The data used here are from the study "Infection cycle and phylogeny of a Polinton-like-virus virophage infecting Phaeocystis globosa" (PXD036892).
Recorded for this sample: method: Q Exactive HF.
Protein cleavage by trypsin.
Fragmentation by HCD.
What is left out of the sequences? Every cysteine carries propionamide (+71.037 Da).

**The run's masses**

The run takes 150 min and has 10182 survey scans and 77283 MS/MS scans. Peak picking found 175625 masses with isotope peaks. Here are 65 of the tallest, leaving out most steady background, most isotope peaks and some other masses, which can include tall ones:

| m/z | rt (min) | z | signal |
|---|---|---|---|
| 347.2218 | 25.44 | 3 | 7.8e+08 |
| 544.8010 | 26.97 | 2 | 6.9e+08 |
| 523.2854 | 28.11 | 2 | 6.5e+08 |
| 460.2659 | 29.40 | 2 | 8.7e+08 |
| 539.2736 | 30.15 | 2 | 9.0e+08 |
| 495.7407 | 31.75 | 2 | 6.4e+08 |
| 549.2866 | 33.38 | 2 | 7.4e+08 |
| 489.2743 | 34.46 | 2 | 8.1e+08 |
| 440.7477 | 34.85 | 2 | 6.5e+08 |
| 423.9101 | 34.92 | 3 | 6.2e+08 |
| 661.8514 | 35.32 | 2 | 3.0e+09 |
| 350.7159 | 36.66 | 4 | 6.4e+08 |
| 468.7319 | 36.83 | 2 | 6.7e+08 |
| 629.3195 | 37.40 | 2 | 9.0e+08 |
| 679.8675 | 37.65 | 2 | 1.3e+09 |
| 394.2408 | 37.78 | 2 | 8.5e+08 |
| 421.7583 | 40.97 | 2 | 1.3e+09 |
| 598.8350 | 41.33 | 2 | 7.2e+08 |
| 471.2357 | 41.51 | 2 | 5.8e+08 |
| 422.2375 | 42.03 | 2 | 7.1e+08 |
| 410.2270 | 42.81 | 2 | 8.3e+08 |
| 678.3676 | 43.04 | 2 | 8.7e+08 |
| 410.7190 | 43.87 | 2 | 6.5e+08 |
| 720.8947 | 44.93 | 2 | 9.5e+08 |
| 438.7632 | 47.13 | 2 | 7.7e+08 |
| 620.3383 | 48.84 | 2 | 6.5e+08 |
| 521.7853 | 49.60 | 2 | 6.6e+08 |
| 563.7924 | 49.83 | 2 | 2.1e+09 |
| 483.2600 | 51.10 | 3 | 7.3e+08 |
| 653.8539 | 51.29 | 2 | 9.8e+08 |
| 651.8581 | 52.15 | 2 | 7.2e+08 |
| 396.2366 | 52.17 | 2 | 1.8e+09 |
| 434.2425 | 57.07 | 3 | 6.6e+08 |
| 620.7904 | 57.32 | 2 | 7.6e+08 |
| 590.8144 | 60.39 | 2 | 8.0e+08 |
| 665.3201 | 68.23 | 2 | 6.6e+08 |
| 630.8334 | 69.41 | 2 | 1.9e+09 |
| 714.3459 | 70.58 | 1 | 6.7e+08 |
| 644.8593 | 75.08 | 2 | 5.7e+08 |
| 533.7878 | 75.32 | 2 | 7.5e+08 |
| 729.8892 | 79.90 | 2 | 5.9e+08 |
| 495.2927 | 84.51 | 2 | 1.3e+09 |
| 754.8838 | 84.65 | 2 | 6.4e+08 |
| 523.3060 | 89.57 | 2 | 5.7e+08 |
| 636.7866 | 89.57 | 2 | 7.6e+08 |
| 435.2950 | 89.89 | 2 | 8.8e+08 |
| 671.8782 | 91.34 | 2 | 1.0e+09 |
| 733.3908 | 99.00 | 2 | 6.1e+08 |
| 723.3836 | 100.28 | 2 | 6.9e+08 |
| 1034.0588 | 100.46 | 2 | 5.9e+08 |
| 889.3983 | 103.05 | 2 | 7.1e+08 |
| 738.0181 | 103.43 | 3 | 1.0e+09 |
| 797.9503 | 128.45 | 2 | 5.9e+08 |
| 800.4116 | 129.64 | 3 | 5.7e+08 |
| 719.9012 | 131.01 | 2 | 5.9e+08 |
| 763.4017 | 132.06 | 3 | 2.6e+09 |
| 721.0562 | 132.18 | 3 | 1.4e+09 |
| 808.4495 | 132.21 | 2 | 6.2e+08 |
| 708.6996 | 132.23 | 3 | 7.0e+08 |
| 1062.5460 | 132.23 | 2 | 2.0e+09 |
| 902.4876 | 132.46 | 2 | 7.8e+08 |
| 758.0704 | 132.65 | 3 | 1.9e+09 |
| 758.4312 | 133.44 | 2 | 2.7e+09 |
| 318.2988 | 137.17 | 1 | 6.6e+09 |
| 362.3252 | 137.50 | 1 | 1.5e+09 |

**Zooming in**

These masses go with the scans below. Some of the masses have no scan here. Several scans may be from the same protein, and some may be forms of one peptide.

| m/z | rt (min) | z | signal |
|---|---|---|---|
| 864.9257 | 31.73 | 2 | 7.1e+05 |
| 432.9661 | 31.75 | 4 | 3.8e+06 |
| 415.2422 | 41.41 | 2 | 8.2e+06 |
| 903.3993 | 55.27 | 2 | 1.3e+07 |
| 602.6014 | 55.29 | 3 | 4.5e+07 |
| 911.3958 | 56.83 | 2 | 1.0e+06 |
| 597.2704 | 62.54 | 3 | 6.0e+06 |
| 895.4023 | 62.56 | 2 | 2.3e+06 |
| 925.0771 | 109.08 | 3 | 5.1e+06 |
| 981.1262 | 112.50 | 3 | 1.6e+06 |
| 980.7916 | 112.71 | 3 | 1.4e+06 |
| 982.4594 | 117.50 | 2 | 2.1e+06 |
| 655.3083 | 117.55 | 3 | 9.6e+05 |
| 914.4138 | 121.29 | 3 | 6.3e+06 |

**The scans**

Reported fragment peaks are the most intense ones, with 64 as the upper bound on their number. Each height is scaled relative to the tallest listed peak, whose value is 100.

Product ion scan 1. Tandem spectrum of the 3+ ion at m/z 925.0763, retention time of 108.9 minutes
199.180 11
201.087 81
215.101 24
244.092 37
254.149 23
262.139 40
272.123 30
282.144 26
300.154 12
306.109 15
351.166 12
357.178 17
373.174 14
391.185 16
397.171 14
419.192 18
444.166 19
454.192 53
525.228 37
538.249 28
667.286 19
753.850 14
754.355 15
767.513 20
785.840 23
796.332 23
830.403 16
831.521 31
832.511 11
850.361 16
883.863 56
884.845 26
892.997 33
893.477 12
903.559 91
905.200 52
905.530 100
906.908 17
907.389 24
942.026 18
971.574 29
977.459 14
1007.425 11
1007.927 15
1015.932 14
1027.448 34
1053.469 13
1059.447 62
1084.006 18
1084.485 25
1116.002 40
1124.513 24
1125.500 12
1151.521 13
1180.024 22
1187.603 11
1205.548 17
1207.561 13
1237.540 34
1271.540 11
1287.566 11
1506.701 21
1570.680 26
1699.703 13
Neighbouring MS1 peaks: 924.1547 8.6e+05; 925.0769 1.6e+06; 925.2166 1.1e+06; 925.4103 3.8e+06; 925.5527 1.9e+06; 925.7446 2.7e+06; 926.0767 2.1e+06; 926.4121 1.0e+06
Possible peptides:
#1 EAVDGALSW(diox)LEGNQM(ox)AEKEEFEDK: high, 90%
Source protein: Heat shock protein 70 (PANT1444_LOCUS8544, A0A7S0EID2, Phaeocystis antarctica)
Explained peaks: 262.139 is y2 +DK; 391.185 is y3 +E; 538.249 is y4 +F; 667.286 is y5 +E; 796.332 is y6 +E; 1053.469 is y8 +EK; 1124.513 is y9 +A; 1271.540 is y10 +M(ox); 1570.680 is y13 +GNQ; 785.840 is y13++; 1699.703 is y14 +E; 850.361 is y14++; 906.908 is y15++ +L; 1015.932 is y16++ +W(diox); 1059.447 is y17++ +S; 1116.002 is y18++ +L; 1151.521 is y19++ +A; 1180.024 is y20++ +G; 1237.540 is y21++ +D; 201.087 is b2 +EA; 300.154 is b3 +V; 373.174 is y3-H2O; 907.389 is y7-NH3; 1007.425 is y16-NH3++; 1027.448 is y17-CH4SO++; 282.144 is b3-H2O; 397.171 is b4-H2O; 454.192 is b5-H2O; 525.228 is b6-H2O; 215.101 is int. VD; 244.092 is int. DGA; 272.123 is int. VDG; 306.109 is int. SW(diox); 357.178 is int. DGAL; 419.192 is int. LSW(diox); 1007.927 is y16-NH3++ M+1

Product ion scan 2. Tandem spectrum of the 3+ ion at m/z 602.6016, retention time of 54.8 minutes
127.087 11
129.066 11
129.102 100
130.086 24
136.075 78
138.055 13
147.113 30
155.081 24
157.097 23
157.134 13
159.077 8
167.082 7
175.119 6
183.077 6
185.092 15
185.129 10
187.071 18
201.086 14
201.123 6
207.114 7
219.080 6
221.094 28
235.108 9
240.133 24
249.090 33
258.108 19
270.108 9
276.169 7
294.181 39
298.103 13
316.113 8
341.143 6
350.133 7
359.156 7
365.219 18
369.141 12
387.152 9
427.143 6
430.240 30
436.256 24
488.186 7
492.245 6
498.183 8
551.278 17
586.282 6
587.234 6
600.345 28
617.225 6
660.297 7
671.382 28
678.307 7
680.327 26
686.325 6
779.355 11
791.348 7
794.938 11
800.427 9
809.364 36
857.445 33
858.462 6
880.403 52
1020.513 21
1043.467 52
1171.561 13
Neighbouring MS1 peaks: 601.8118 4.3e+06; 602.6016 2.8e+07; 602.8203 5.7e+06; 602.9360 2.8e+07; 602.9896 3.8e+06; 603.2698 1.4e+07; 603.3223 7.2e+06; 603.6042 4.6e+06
Possible peptides:
#1 M(ox)TADAEKYAEEDAAFK: very high, 99%
Source protein: Heat shock protein 70 (PANT1444_LOCUS8544, A0A7S0EID2, Phaeocystis antarctica)
Explained peaks: 147.113 is y1 +K; 294.181 is y2 +F; 365.219 is y3 +A; 436.256 is y4 +A; 551.278 is y5 +D; 680.327 is y6 +E; 809.364 is y7 +E; 880.403 is y8 +A; 1043.467 is y9 +Y; 1171.561 is y10 +K; 586.282 is y10++; 686.325 is y12++ +AE; 779.355 is y14++ +AD; 249.090 is b2 +M(ox)T; 129.102 is y1-H2O; 130.086 is y1-NH3; 276.169 is y2-H2O; 791.348 is y7-H2O; 185.092 is b2-CH4SO; 488.186 is b5-H2O; 617.225 is b6-H2O; 221.094 is a2; 159.077 is int. AD-CO; 183.077 is int. AE-H2O; 187.071 is int. AD; 201.086 is int. AE; 207.114 is int. YA-CO; 235.108 is int. YA; 258.108 is int. ADA; 298.103 is int. DAE-H2O; 316.113 is int. DAE; 359.156 is int. TADA; 387.152 is int. ADAE; 492.245 is int. AEKY; 136.075 is imm Y

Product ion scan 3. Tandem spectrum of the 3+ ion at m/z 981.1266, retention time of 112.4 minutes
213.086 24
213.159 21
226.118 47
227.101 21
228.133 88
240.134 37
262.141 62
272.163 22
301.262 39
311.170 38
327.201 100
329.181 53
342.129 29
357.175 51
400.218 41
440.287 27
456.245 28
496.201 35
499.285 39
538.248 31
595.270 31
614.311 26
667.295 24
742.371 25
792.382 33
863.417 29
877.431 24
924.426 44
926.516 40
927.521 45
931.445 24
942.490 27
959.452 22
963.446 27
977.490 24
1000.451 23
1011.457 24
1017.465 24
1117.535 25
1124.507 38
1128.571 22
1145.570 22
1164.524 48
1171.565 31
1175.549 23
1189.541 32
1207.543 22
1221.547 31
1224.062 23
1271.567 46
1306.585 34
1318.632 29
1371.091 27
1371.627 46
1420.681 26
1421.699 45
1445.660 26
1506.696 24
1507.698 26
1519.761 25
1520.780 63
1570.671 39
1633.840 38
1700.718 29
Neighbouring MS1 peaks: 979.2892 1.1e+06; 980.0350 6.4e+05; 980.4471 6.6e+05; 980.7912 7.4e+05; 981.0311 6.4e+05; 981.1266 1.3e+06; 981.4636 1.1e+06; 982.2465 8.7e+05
Possible peptides:
#1 AKEAVDGALSWLEGNQM(ox)AEKEEFEDK with an M+1 precursor: very high, 99%
Source protein: Heat shock protein 70 (PANT1444_LOCUS8544, A0A7S0EID2, Phaeocystis antarctica)
Explained peaks: 262.141 is y2 +DK; 538.248 is y4 +FE; 667.295 is y5 +E; 924.426 is y7 +KE; 1124.507 is y9 +AE; 1271.567 is y10 +M(ox); 1570.671 is y13 +GNQ; 1221.547 is y21++; 1306.585 is y23++ +AV; 1371.091 is y24++ +E; 329.181 is b3 +AKE; 400.218 is b4 +A; 499.285 is b5 +V; 614.311 is b6 +D; 742.371 is b8 +GA; 942.490 is b10 +LS; 1128.571 is b11 +W; 1207.543 is y10-CH4SO; 1189.541 is y21-CH4SO++; 311.170 is b3-H2O; 1000.451 is b19-NH3++; 959.452 is parent-CH4SO+++; 357.175 is int. DGAL

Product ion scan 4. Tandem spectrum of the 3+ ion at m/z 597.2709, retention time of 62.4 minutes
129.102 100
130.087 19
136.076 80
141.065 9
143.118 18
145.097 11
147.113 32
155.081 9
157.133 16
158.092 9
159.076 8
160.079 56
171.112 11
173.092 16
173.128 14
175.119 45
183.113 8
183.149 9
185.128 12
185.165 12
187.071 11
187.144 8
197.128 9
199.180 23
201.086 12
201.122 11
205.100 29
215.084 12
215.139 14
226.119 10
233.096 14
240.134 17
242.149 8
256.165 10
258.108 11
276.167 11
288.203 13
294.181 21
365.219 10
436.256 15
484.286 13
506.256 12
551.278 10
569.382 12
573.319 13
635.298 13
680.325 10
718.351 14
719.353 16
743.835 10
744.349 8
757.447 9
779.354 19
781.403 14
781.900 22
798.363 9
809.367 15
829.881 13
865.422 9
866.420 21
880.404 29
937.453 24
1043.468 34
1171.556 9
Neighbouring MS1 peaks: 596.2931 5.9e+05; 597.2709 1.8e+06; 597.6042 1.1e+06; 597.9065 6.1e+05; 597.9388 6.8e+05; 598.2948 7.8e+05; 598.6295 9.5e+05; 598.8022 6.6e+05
Relative to scan 2, the neutral mass is about 15.99 Da lighter. The peaks in common include that scan's y4, y5, y6, y7, y8, y9, y10 and y14++. Moved by the same mass: scan 2's b2 to 233.096.
Possible peptides:
#1 MTADAEKYAEEDAAFK: very high, 99%
Source protein: Heat shock protein 70 (PANT1444_LOCUS8544, A0A7S0EID2, Phaeocystis antarctica)
Explained peaks: 147.113 is y1 +K; 294.181 is y2 +F; 365.219 is y3 +A; 183.113 is y3++; 436.256 is y4 +A; 551.278 is y5 +D; 680.325 is y6 +E; 809.367 is y7 +E; 880.404 is y8 +A; 1043.468 is y9 +Y; 1171.556 is y10 +K; 743.835 is y13++ +DAE; 779.354 is y14++ +A; 829.881 is y15++ +T; 233.096 is b2 +MT; 129.102 is y1-H2O; 130.087 is y1-NH3; 215.084 is b2-H2O; 205.100 is a2; 258.108 is int. ADA; 136.076 is imm Y

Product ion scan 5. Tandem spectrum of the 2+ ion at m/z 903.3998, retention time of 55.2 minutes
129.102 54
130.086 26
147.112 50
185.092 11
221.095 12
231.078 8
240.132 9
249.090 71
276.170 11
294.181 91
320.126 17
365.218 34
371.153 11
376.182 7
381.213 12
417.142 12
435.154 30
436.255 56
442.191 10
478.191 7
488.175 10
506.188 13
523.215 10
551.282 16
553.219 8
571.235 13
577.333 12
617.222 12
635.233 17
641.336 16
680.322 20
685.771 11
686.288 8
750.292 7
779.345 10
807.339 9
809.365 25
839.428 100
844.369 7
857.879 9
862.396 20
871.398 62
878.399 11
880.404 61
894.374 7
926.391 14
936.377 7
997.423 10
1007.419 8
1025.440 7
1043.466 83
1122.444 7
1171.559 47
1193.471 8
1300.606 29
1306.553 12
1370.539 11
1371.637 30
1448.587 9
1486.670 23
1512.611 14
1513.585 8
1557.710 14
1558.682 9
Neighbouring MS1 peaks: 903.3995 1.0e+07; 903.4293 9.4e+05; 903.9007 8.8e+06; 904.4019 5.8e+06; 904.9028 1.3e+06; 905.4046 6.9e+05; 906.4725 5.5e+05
The same neutral mass as scan 2, at another charge and at about the same time. Recurring here: scan 2's y3, y4, y5, y6, y7, y8, y9 and y10.
Possible peptides:
#1 M(ox)TADAEKYAEEDAAFK: very high, 99%
Source protein: Heat shock protein 70 (PANT1444_LOCUS8544, A0A7S0EID2, Phaeocystis antarctica)
Explained peaks: 147.112 is y1 +K; 294.181 is y2 +F; 365.218 is y3 +A; 436.255 is y4 +A; 551.282 is y5 +D; 680.322 is y6 +E; 809.365 is y7 +E; 880.404 is y8 +A; 1043.466 is y9 +Y; 1171.559 is y10 +K; 1300.606 is y11 +E; 1371.637 is y12 +A; 1486.670 is y13 +D; 1557.710 is y14 +A; 249.090 is b2 +M(ox)T; 320.126 is b3 +A; 435.154 is b4 +D; 506.188 is b5 +A; 635.233 is b6 +E; 926.391 is b8 +KY; 997.423 is b9 +A; 1370.539 is b12 +EED; 685.771 is b12++; 1512.611 is b14 +AA; 129.102 is y1-H2O; 130.086 is y1-NH3; 276.170 is y2-H2O; 862.396 is y8-H2O; 185.092 is b2-CH4SO; 231.078 is b2-H2O; 371.153 is b4-CH4SO; 417.142 is b4-H2O; 442.191 is b5-CH4SO; 488.175 is b5-H2O; 571.235 is b6-CH4SO; 617.222 is b6-H2O; 221.095 is a2; 871.398 is parent-CH4SO++

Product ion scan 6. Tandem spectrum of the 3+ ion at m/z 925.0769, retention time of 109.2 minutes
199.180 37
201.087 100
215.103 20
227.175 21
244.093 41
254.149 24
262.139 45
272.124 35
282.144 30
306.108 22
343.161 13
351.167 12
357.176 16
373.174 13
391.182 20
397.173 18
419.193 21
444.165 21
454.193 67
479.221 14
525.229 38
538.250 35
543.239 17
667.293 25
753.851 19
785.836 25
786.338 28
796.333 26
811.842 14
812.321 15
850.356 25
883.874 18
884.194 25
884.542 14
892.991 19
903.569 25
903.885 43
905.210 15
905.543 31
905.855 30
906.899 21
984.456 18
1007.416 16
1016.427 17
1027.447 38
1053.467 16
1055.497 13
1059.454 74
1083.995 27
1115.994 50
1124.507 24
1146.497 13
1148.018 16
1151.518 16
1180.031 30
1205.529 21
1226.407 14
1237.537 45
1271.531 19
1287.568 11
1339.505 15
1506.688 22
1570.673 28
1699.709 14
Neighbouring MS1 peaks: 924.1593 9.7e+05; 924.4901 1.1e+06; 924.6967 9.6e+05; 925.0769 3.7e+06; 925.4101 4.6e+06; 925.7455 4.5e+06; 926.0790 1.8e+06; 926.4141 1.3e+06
The same precursor as scan 1 and at about the same time. Shared peaks include that scan's y14, y14++, y15++, y17++, y18++, y19++, y20++ and y21++.
Possible peptides:
#1 EAVDGALSW(diox)LEGNQM(ox)AEKEEFEDK: high, 85%
#2 something unlisted: very low, 15%
Source protein: Heat shock protein 70 (PANT1444_LOCUS8544, A0A7S0EID2, Phaeocystis antarctica)
Explained peaks: 262.139 is y2 +DK; 391.182 is y3 +E; 538.250 is y4 +F; 667.293 is y5 +E; 796.333 is y6 +E; 1053.467 is y8 +EK; 1124.507 is y9 +A; 1271.531 is y10 +M(ox); 1570.673 is y13 +GNQ; 785.836 is y13++; 1699.709 is y14 +E; 850.356 is y14++; 906.899 is y15++ +L; 1059.454 is y17++ +SW(diox); 1115.994 is y18++ +L; 1151.518 is y19++ +A; 1180.031 is y20++ +G; 1237.537 is y21++ +D; 201.087 is b2 +EA; 543.239 is b6; 373.174 is y3-H2O; 1007.416 is y16-NH3++; 1027.447 is y17-CH4SO++; 1083.995 is y18-CH4SO++; 1148.018 is y20-CH4SO++; 1205.529 is y21-CH4SO++; 282.144 is b3-H2O; 397.173 is b4-H2O; 454.193 is b5-H2O; 525.229 is b6-H2O; 215.103 is int. VD; 244.093 is int. DGA; 272.124 is int. VDG; 306.108 is int. SW(diox); 343.161 is int. AVDG; 357.176 is int. DGAL; 419.193 is int. LSW(diox); 786.338 is y13++ M+1

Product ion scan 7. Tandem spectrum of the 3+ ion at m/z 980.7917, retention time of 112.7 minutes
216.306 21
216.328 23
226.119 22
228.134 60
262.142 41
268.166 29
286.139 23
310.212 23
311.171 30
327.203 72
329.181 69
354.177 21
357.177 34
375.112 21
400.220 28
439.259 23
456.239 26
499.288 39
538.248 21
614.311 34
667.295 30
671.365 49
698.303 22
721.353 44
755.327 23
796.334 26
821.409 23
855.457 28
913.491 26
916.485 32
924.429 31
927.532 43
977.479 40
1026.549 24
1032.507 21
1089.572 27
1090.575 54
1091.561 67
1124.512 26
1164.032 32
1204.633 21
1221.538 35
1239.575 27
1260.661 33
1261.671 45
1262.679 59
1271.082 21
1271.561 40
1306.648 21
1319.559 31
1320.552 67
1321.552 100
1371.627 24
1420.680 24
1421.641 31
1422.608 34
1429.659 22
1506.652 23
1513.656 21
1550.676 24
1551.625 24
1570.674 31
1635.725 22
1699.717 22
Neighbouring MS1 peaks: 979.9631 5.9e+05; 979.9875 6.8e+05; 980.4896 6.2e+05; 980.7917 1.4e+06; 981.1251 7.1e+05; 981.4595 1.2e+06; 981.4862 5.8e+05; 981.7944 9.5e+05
Relative to scan 6, this peptide measures about 167.14 Da heavier. Shared peaks include scan 6's y2, y4, y5, y6, y9, y13 and y14.
Possible peptides:
#1 AKEAVDGALSWLEGNQM(ox)AEKEEFEDK: very high, 99%
Source protein: Heat shock protein 70 (PANT1444_LOCUS8544, A0A7S0EID2, Phaeocystis antarctica)
Explained peaks: 262.142 is y2 +DK; 538.248 is y4 +FE; 667.295 is y5 +E; 796.334 is y6 +E; 924.429 is y7 +K; 1124.512 is y9 +AE; 1271.561 is y10 +M(ox); 1513.656 is y12 +NQ; 1570.674 is y13 +G; 1699.717 is y14 +E; 1164.032 is y20++; 1221.538 is y21++ +D; 1271.082 is y22++ +V; 329.181 is b3 +AKE; 400.220 is b4 +A; 499.288 is b5 +V; 614.311 is b6 +D; 855.457 is b9 +GAL; 1635.725 is y14-CH4SO; 311.171 is b3-H2O; 286.139 is int. AVD; 357.177 is int. DGAL

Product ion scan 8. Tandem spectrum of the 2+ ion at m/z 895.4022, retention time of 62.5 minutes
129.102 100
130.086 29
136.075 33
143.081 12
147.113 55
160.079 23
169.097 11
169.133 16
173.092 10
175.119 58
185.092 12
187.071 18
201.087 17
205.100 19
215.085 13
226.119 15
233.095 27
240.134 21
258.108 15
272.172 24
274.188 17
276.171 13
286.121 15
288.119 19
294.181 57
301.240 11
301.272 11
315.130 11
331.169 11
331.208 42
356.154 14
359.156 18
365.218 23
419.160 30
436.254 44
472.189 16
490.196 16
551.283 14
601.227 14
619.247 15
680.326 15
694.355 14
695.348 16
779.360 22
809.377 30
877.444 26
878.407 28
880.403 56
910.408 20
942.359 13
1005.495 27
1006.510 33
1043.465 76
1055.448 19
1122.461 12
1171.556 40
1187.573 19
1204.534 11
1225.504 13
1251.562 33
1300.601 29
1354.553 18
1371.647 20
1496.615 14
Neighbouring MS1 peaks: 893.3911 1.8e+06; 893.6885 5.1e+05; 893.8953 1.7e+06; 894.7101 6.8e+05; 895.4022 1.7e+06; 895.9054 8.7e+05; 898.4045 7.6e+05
The same neutral mass as scan 4, at another charge and at about the same time. Recurring here: scan 4's y4, y5, y6, y7, y8, y9, y10 and y14++.
Possible peptides:
#1 MTADAEKYAEEDAAFK: very high, 99%
Source protein: Heat shock protein 70 (PANT1444_LOCUS8544, A0A7S0EID2, Phaeocystis antarctica)
Explained peaks: 147.113 is y1 +K; 294.181 is y2 +F; 365.218 is y3 +A; 436.254 is y4 +A; 551.283 is y5 +D; 680.326 is y6 +E; 809.377 is y7 +E; 880.403 is y8 +A; 1043.465 is y9 +Y; 1171.556 is y10 +K; 1300.601 is y11 +E; 1371.647 is y12 +A; 779.360 is y14++ +AD; 233.095 is b2 +MT; 419.160 is b4 +AD; 490.196 is b5 +A; 619.247 is b6 +E; 910.408 is b8 +KY; 1354.553 is b12; 1496.615 is b14 +AA; 129.102 is y1-H2O; 130.086 is y1-NH3; 276.171 is y2-H2O; 215.085 is b2-H2O; 286.121 is b3-H2O; 472.189 is b5-H2O; 601.227 is b6-H2O; 205.100 is a2; 143.081 is int. AA; 173.092 is int. TA; 187.071 is int. AD; 201.087 is int. AE; 258.108 is int. ADA; 288.119 is int. TAD; 359.156 is int. TADA; 136.075 is imm Y

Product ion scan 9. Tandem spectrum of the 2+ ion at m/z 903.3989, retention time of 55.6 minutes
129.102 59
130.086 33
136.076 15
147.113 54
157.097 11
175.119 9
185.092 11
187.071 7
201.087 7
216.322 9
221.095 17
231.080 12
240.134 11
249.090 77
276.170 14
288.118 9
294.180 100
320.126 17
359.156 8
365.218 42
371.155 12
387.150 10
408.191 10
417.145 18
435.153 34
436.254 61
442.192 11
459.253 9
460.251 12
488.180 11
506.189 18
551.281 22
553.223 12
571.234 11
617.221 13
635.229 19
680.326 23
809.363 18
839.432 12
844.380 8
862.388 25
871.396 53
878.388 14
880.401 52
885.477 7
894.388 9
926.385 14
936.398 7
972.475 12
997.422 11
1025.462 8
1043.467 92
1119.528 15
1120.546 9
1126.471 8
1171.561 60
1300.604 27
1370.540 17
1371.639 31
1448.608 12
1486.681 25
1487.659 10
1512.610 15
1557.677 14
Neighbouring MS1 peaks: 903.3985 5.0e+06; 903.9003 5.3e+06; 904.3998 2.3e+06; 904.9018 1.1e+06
The same neutral mass as scan 2, at another charge. Recurring here: that scan's y3, y4, y5, y6, y7, y8, y9 and y10.
Possible peptides:
#1 M(ox)TADAEKYAEEDAAFK: very high, 99%
Source protein: Heat shock protein 70 (PANT1444_LOCUS8544, A0A7S0EID2, Phaeocystis antarctica)
Explained peaks: 147.113 is y1 +K; 294.180 is y2 +F; 365.218 is y3 +A; 436.254 is y4 +A; 551.281 is y5 +D; 680.326 is y6 +E; 809.363 is y7 +E; 880.401 is y8 +A; 1043.467 is y9 +Y; 1171.561 is y10 +K; 1300.604 is y11 +E; 1371.639 is y12 +A; 1486.681 is y13 +D; 249.090 is b2 +M(ox)T; 320.126 is b3 +A; 435.153 is b4 +D; 506.189 is b5 +A; 635.229 is b6 +E; 926.385 is b8 +KY; 997.422 is b9 +A; 1126.471 is b10 +E; 1370.540 is b12 +ED; 1512.610 is b14 +AA; 129.102 is y1-H2O; 130.086 is y1-NH3; 276.170 is y2-H2O; 862.388 is y8-H2O; 1025.462 is y9-H2O; 185.092 is b2-CH4SO; 231.080 is b2-H2O; 371.155 is b4-CH4SO; 417.145 is b4-H2O; 442.192 is b5-CH4SO; 488.180 is b5-H2O; 571.234 is b6-CH4SO; 617.221 is b6-H2O; 1448.608 is b14-CH4SO; 221.095 is a2; 871.396 is parent-CH4SO++; 894.388 is parent-H2O++; 187.071 is int. AD; 201.087 is int. AE; 288.118 is int. TAD; 359.156 is int. TADA; 387.150 is int. ADAE; 136.076 is imm Y

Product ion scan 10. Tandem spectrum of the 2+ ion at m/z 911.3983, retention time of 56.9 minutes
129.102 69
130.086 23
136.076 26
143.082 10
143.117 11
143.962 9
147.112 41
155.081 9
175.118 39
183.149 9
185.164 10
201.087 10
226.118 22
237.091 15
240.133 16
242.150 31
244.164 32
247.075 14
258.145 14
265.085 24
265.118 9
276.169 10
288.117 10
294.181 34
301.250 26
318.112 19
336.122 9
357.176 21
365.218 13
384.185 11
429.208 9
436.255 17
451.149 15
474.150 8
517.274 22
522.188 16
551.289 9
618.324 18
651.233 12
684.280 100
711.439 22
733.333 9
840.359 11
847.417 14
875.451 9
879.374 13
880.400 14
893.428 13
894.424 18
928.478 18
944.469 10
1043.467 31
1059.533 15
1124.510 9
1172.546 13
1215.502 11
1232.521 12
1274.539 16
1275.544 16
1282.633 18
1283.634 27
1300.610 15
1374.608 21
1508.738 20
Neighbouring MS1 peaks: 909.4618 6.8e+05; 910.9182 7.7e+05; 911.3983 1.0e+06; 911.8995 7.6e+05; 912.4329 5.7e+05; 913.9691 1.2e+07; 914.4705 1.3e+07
Compared with scan 4, the neutral mass is about 31.99 Da heavier. Shared peaks include scan 4's y1, y2, y3, y4, y8 and y9. Moved by the same mass: that scan's b2 to 265.085.
Possible peptides:
#1 M(diox)TADAEKYAEEDAAFK: high, 90%
Source protein: Heat shock protein 70 (PANT1444_LOCUS8544, A0A7S0EID2, Phaeocystis antarctica)
Explained peaks: 147.112 is y1 +K; 294.181 is y2 +F; 365.218 is y3 +A; 436.255 is y4 +A; 880.400 is y8; 1043.467 is y9 +Y; 1300.610 is y11 +EK; 265.085 is b2 +M(diox)T; 336.122 is b3 +A; 451.149 is b4 +D; 522.188 is b5 +A; 651.233 is b6 +E; 129.102 is y1-H2O; 130.086 is y1-NH3; 276.169 is y2-H2O; 247.075 is b2-H2O; 318.112 is b3-H2O; 237.091 is a2; 288.117 is int. TAD; 136.076 is imm Y

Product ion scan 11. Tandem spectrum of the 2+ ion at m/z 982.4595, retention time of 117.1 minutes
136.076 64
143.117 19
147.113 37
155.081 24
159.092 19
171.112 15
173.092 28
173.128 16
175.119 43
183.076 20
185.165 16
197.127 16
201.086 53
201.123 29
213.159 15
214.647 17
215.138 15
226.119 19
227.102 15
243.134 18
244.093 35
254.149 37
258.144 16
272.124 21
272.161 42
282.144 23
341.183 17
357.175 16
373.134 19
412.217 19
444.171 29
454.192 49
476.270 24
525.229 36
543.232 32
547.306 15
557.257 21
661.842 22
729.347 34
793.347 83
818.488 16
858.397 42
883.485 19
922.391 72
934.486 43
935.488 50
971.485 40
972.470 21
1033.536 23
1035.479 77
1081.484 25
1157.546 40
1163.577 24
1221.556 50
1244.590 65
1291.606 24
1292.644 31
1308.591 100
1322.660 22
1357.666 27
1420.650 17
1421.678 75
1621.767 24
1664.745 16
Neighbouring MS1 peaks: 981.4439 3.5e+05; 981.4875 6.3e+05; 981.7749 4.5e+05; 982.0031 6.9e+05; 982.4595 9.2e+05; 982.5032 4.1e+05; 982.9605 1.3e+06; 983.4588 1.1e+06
Possible peptides:
#1 EAVDGALSWLEGNQM(ox)AEK: very high, 99%
Source protein: Heat shock protein 70 (PANT1444_LOCUS8544, A0A7S0EID2, Phaeocystis antarctica)
Explained peaks: 147.113 is y1 +K; 793.347 is y7; 922.391 is y8 +E; 1035.479 is y9 +L; 1221.556 is y10 +W; 1308.591 is y11 +S; 1421.678 is y12 +L; 1664.745 is y15 +DGA; 201.086 is b2 +EA; 543.232 is b6; 258.144 is y2-H2O; 729.347 is y7-CH4SO; 858.397 is y8-CH4SO; 1244.590 is y11-CH4SO; 1357.666 is y12-CH4SO; 183.076 is b2-H2O; 282.144 is b3-H2O; 454.192 is b5-H2O; 525.229 is b6-H2O; 173.092 is a2; 272.161 is a3; 143.117 is int. AV-CO; 171.112 is int. AV; 173.128 is int. LS-CO; 201.123 is int. LS; 215.138 is int. LE-CO; 243.134 is int. LE; 244.093 is int. DGA; 272.124 is int. VDG; 357.175 is int. DGAL; 159.092 is imm W

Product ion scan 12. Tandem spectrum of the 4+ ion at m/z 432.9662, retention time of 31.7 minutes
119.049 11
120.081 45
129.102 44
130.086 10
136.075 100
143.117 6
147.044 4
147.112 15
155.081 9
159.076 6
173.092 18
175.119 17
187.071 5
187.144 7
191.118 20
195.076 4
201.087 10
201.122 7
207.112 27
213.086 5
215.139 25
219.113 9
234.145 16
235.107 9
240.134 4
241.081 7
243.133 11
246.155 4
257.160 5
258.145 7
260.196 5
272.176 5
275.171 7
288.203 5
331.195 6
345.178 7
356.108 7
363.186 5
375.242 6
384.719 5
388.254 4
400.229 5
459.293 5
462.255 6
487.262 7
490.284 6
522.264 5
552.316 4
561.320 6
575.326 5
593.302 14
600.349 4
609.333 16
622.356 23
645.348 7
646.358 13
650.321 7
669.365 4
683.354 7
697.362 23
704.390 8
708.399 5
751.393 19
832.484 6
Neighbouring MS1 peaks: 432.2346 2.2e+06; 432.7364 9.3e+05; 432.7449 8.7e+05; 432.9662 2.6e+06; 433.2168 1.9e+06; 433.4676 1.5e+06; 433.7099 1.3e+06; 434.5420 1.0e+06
Possible peptides:
#1 YAEEDAAFKNKVESK: very high, 99%
Source protein: Heat shock protein 70 (PANT1444_LOCUS8544, A0A7S0EID2, Phaeocystis antarctica)
Explained peaks: 147.112 is y1 +K; 234.145 is y2 +S; 363.186 is y3 +E; 462.255 is y4 +V; 704.390 is y6 +NK; 832.484 is y7 +K; 490.284 is y8++ +F; 561.320 is y10++ +AA; 683.354 is y12++ +ED; 235.107 is b2 +YA; 129.102 is y1-H2O; 130.086 is y1-NH3; 345.178 is y3-H2O; 173.092 is y3-H2O++; 552.316 is y10-H2O++; 207.112 is a2; 120.081 is imm F; 136.075 is imm Y

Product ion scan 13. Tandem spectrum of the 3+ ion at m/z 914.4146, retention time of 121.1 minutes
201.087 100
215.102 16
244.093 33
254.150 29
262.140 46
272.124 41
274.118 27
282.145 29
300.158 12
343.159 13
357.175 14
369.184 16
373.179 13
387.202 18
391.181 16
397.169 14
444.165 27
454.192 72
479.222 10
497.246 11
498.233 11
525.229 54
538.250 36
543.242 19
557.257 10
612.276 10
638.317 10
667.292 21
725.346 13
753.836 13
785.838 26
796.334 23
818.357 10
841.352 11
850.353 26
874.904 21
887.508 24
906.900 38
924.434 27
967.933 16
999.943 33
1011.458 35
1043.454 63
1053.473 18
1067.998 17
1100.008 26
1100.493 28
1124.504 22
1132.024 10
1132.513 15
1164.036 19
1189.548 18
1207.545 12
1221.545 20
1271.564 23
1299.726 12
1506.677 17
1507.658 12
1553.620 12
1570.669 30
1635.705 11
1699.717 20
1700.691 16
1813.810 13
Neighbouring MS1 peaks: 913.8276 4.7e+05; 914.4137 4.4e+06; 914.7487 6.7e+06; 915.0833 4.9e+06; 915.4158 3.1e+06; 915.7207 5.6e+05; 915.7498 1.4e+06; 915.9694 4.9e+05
Compared with scan 1, the neutral mass is about 31.99 Da lighter. Shared peaks include scan 1's y6, y8, y9, y13, y13++, y14, y14++ and y15++. Moved by the same mass, divided by the ion's charge: that scan's y16++ to 999.943, y17++ to 1043.454, y18++ to 1100.008, y20++ to 1164.036, y21++ to 1221.545.
Possible peptides:
#1 EAVDGALSWLEGNQM(ox)AEKEEFEDK: very high, 99%
Source protein: Heat shock protein 70 (PANT1444_LOCUS8544, A0A7S0EID2, Phaeocystis antarctica)
Explained peaks: 262.140 is y2 +DK; 391.181 is y3 +E; 538.250 is y4 +F; 667.292 is y5 +E; 796.334 is y6 +E; 924.434 is y7 +K; 1053.473 is y8 +E; 1124.504 is y9 +A; 1570.669 is y13; 785.838 is y13++; 1699.717 is y14 +E; 850.353 is y14++; 906.900 is y15++ +L; 999.943 is y16++ +W; 1043.454 is y17++ +S; 1100.008 is y18++ +L; 1164.036 is y20++ +GA; 1221.545 is y21++ +D; 201.087 is b2 +EA; 300.158 is b3 +V; 543.242 is b6 +DGA; 1207.545 is y10-CH4SO; 1506.677 is y13-CH4SO; 753.836 is y13-CH4SO++; 1635.705 is y14-CH4SO; 818.357 is y14-CH4SO++; 841.352 is y14-H2O++; 874.904 is y15-CH4SO++; 1011.458 is y17-CH4SO++; 1067.998 is y18-CH4SO++; 1132.024 is y20-CH4SO++; 1189.548 is y21-CH4SO++; 282.145 is b3-H2O; 397.169 is b4-H2O; 454.192 is b5-H2O; 525.229 is b6-H2O; 638.317 is b7-H2O; 725.346 is b8-H2O; 215.102 is int. VD; 244.093 is int. DGA; 272.124 is int. VDG; 274.118 is int. SW; 343.159 is int. AVDG; 357.175 is int. DGAL; 387.202 is int. LSW

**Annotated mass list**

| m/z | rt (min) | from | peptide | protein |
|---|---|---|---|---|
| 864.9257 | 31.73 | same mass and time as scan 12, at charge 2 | YAEEDAAFKNKVESK | Heat shock protein 70 (A0A7S0EID2) |
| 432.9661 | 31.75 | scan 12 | YAEEDAAFKNKVESK | Heat shock protein 70 (A0A7S0EID2) |
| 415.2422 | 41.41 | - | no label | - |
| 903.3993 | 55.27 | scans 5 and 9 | M(ox)TADAEKYAEEDAAFK | Heat shock protein 70 (A0A7S0EID2) |
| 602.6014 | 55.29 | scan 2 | M(ox)TADAEKYAEEDAAFK | Heat shock protein 70 (A0A7S0EID2) |
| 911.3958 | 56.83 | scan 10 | M(diox)TADAEKYAEEDAAFK | Heat shock protein 70 (A0A7S0EID2) |
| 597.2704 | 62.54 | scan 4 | MTADAEKYAEEDAAFK | Heat shock protein 70 (A0A7S0EID2) |
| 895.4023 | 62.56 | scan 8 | MTADAEKYAEEDAAFK | Heat shock protein 70 (A0A7S0EID2) |
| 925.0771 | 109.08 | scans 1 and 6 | EAVDGALSW(diox)LEGNQM(ox)AEKEEFEDK | Heat shock protein 70 (A0A7S0EID2) |
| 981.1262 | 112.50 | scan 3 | AKEAVDGALSWLEGNQM(ox)AEKEEFEDK with an M+1 precursor | Heat shock protein 70 (A0A7S0EID2) |
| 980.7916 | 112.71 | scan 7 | AKEAVDGALSWLEGNQM(ox)AEKEEFEDK | Heat shock protein 70 (A0A7S0EID2) |
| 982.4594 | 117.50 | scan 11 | EAVDGALSWLEGNQM(ox)AEK | Heat shock protein 70 (A0A7S0EID2) |
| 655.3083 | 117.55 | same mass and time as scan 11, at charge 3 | EAVDGALSWLEGNQM(ox)AEK | Heat shock protein 70 (A0A7S0EID2) |
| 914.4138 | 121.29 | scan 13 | EAVDGALSWLEGNQM(ox)AEKEEFEDK | Heat shock protein 70 (A0A7S0EID2) |

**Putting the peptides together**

- Scans 1, 2, 3, 4, 5, 6, 7, 8, 9, 10, 11, 12 and 13: 5 peptides of Heat shock protein 70 (PANT1444_LOCUS8544, A0A7S0EID2, Phaeocystis antarctica). These scans cover residues 19-40 and 71-96 of its 148 residues.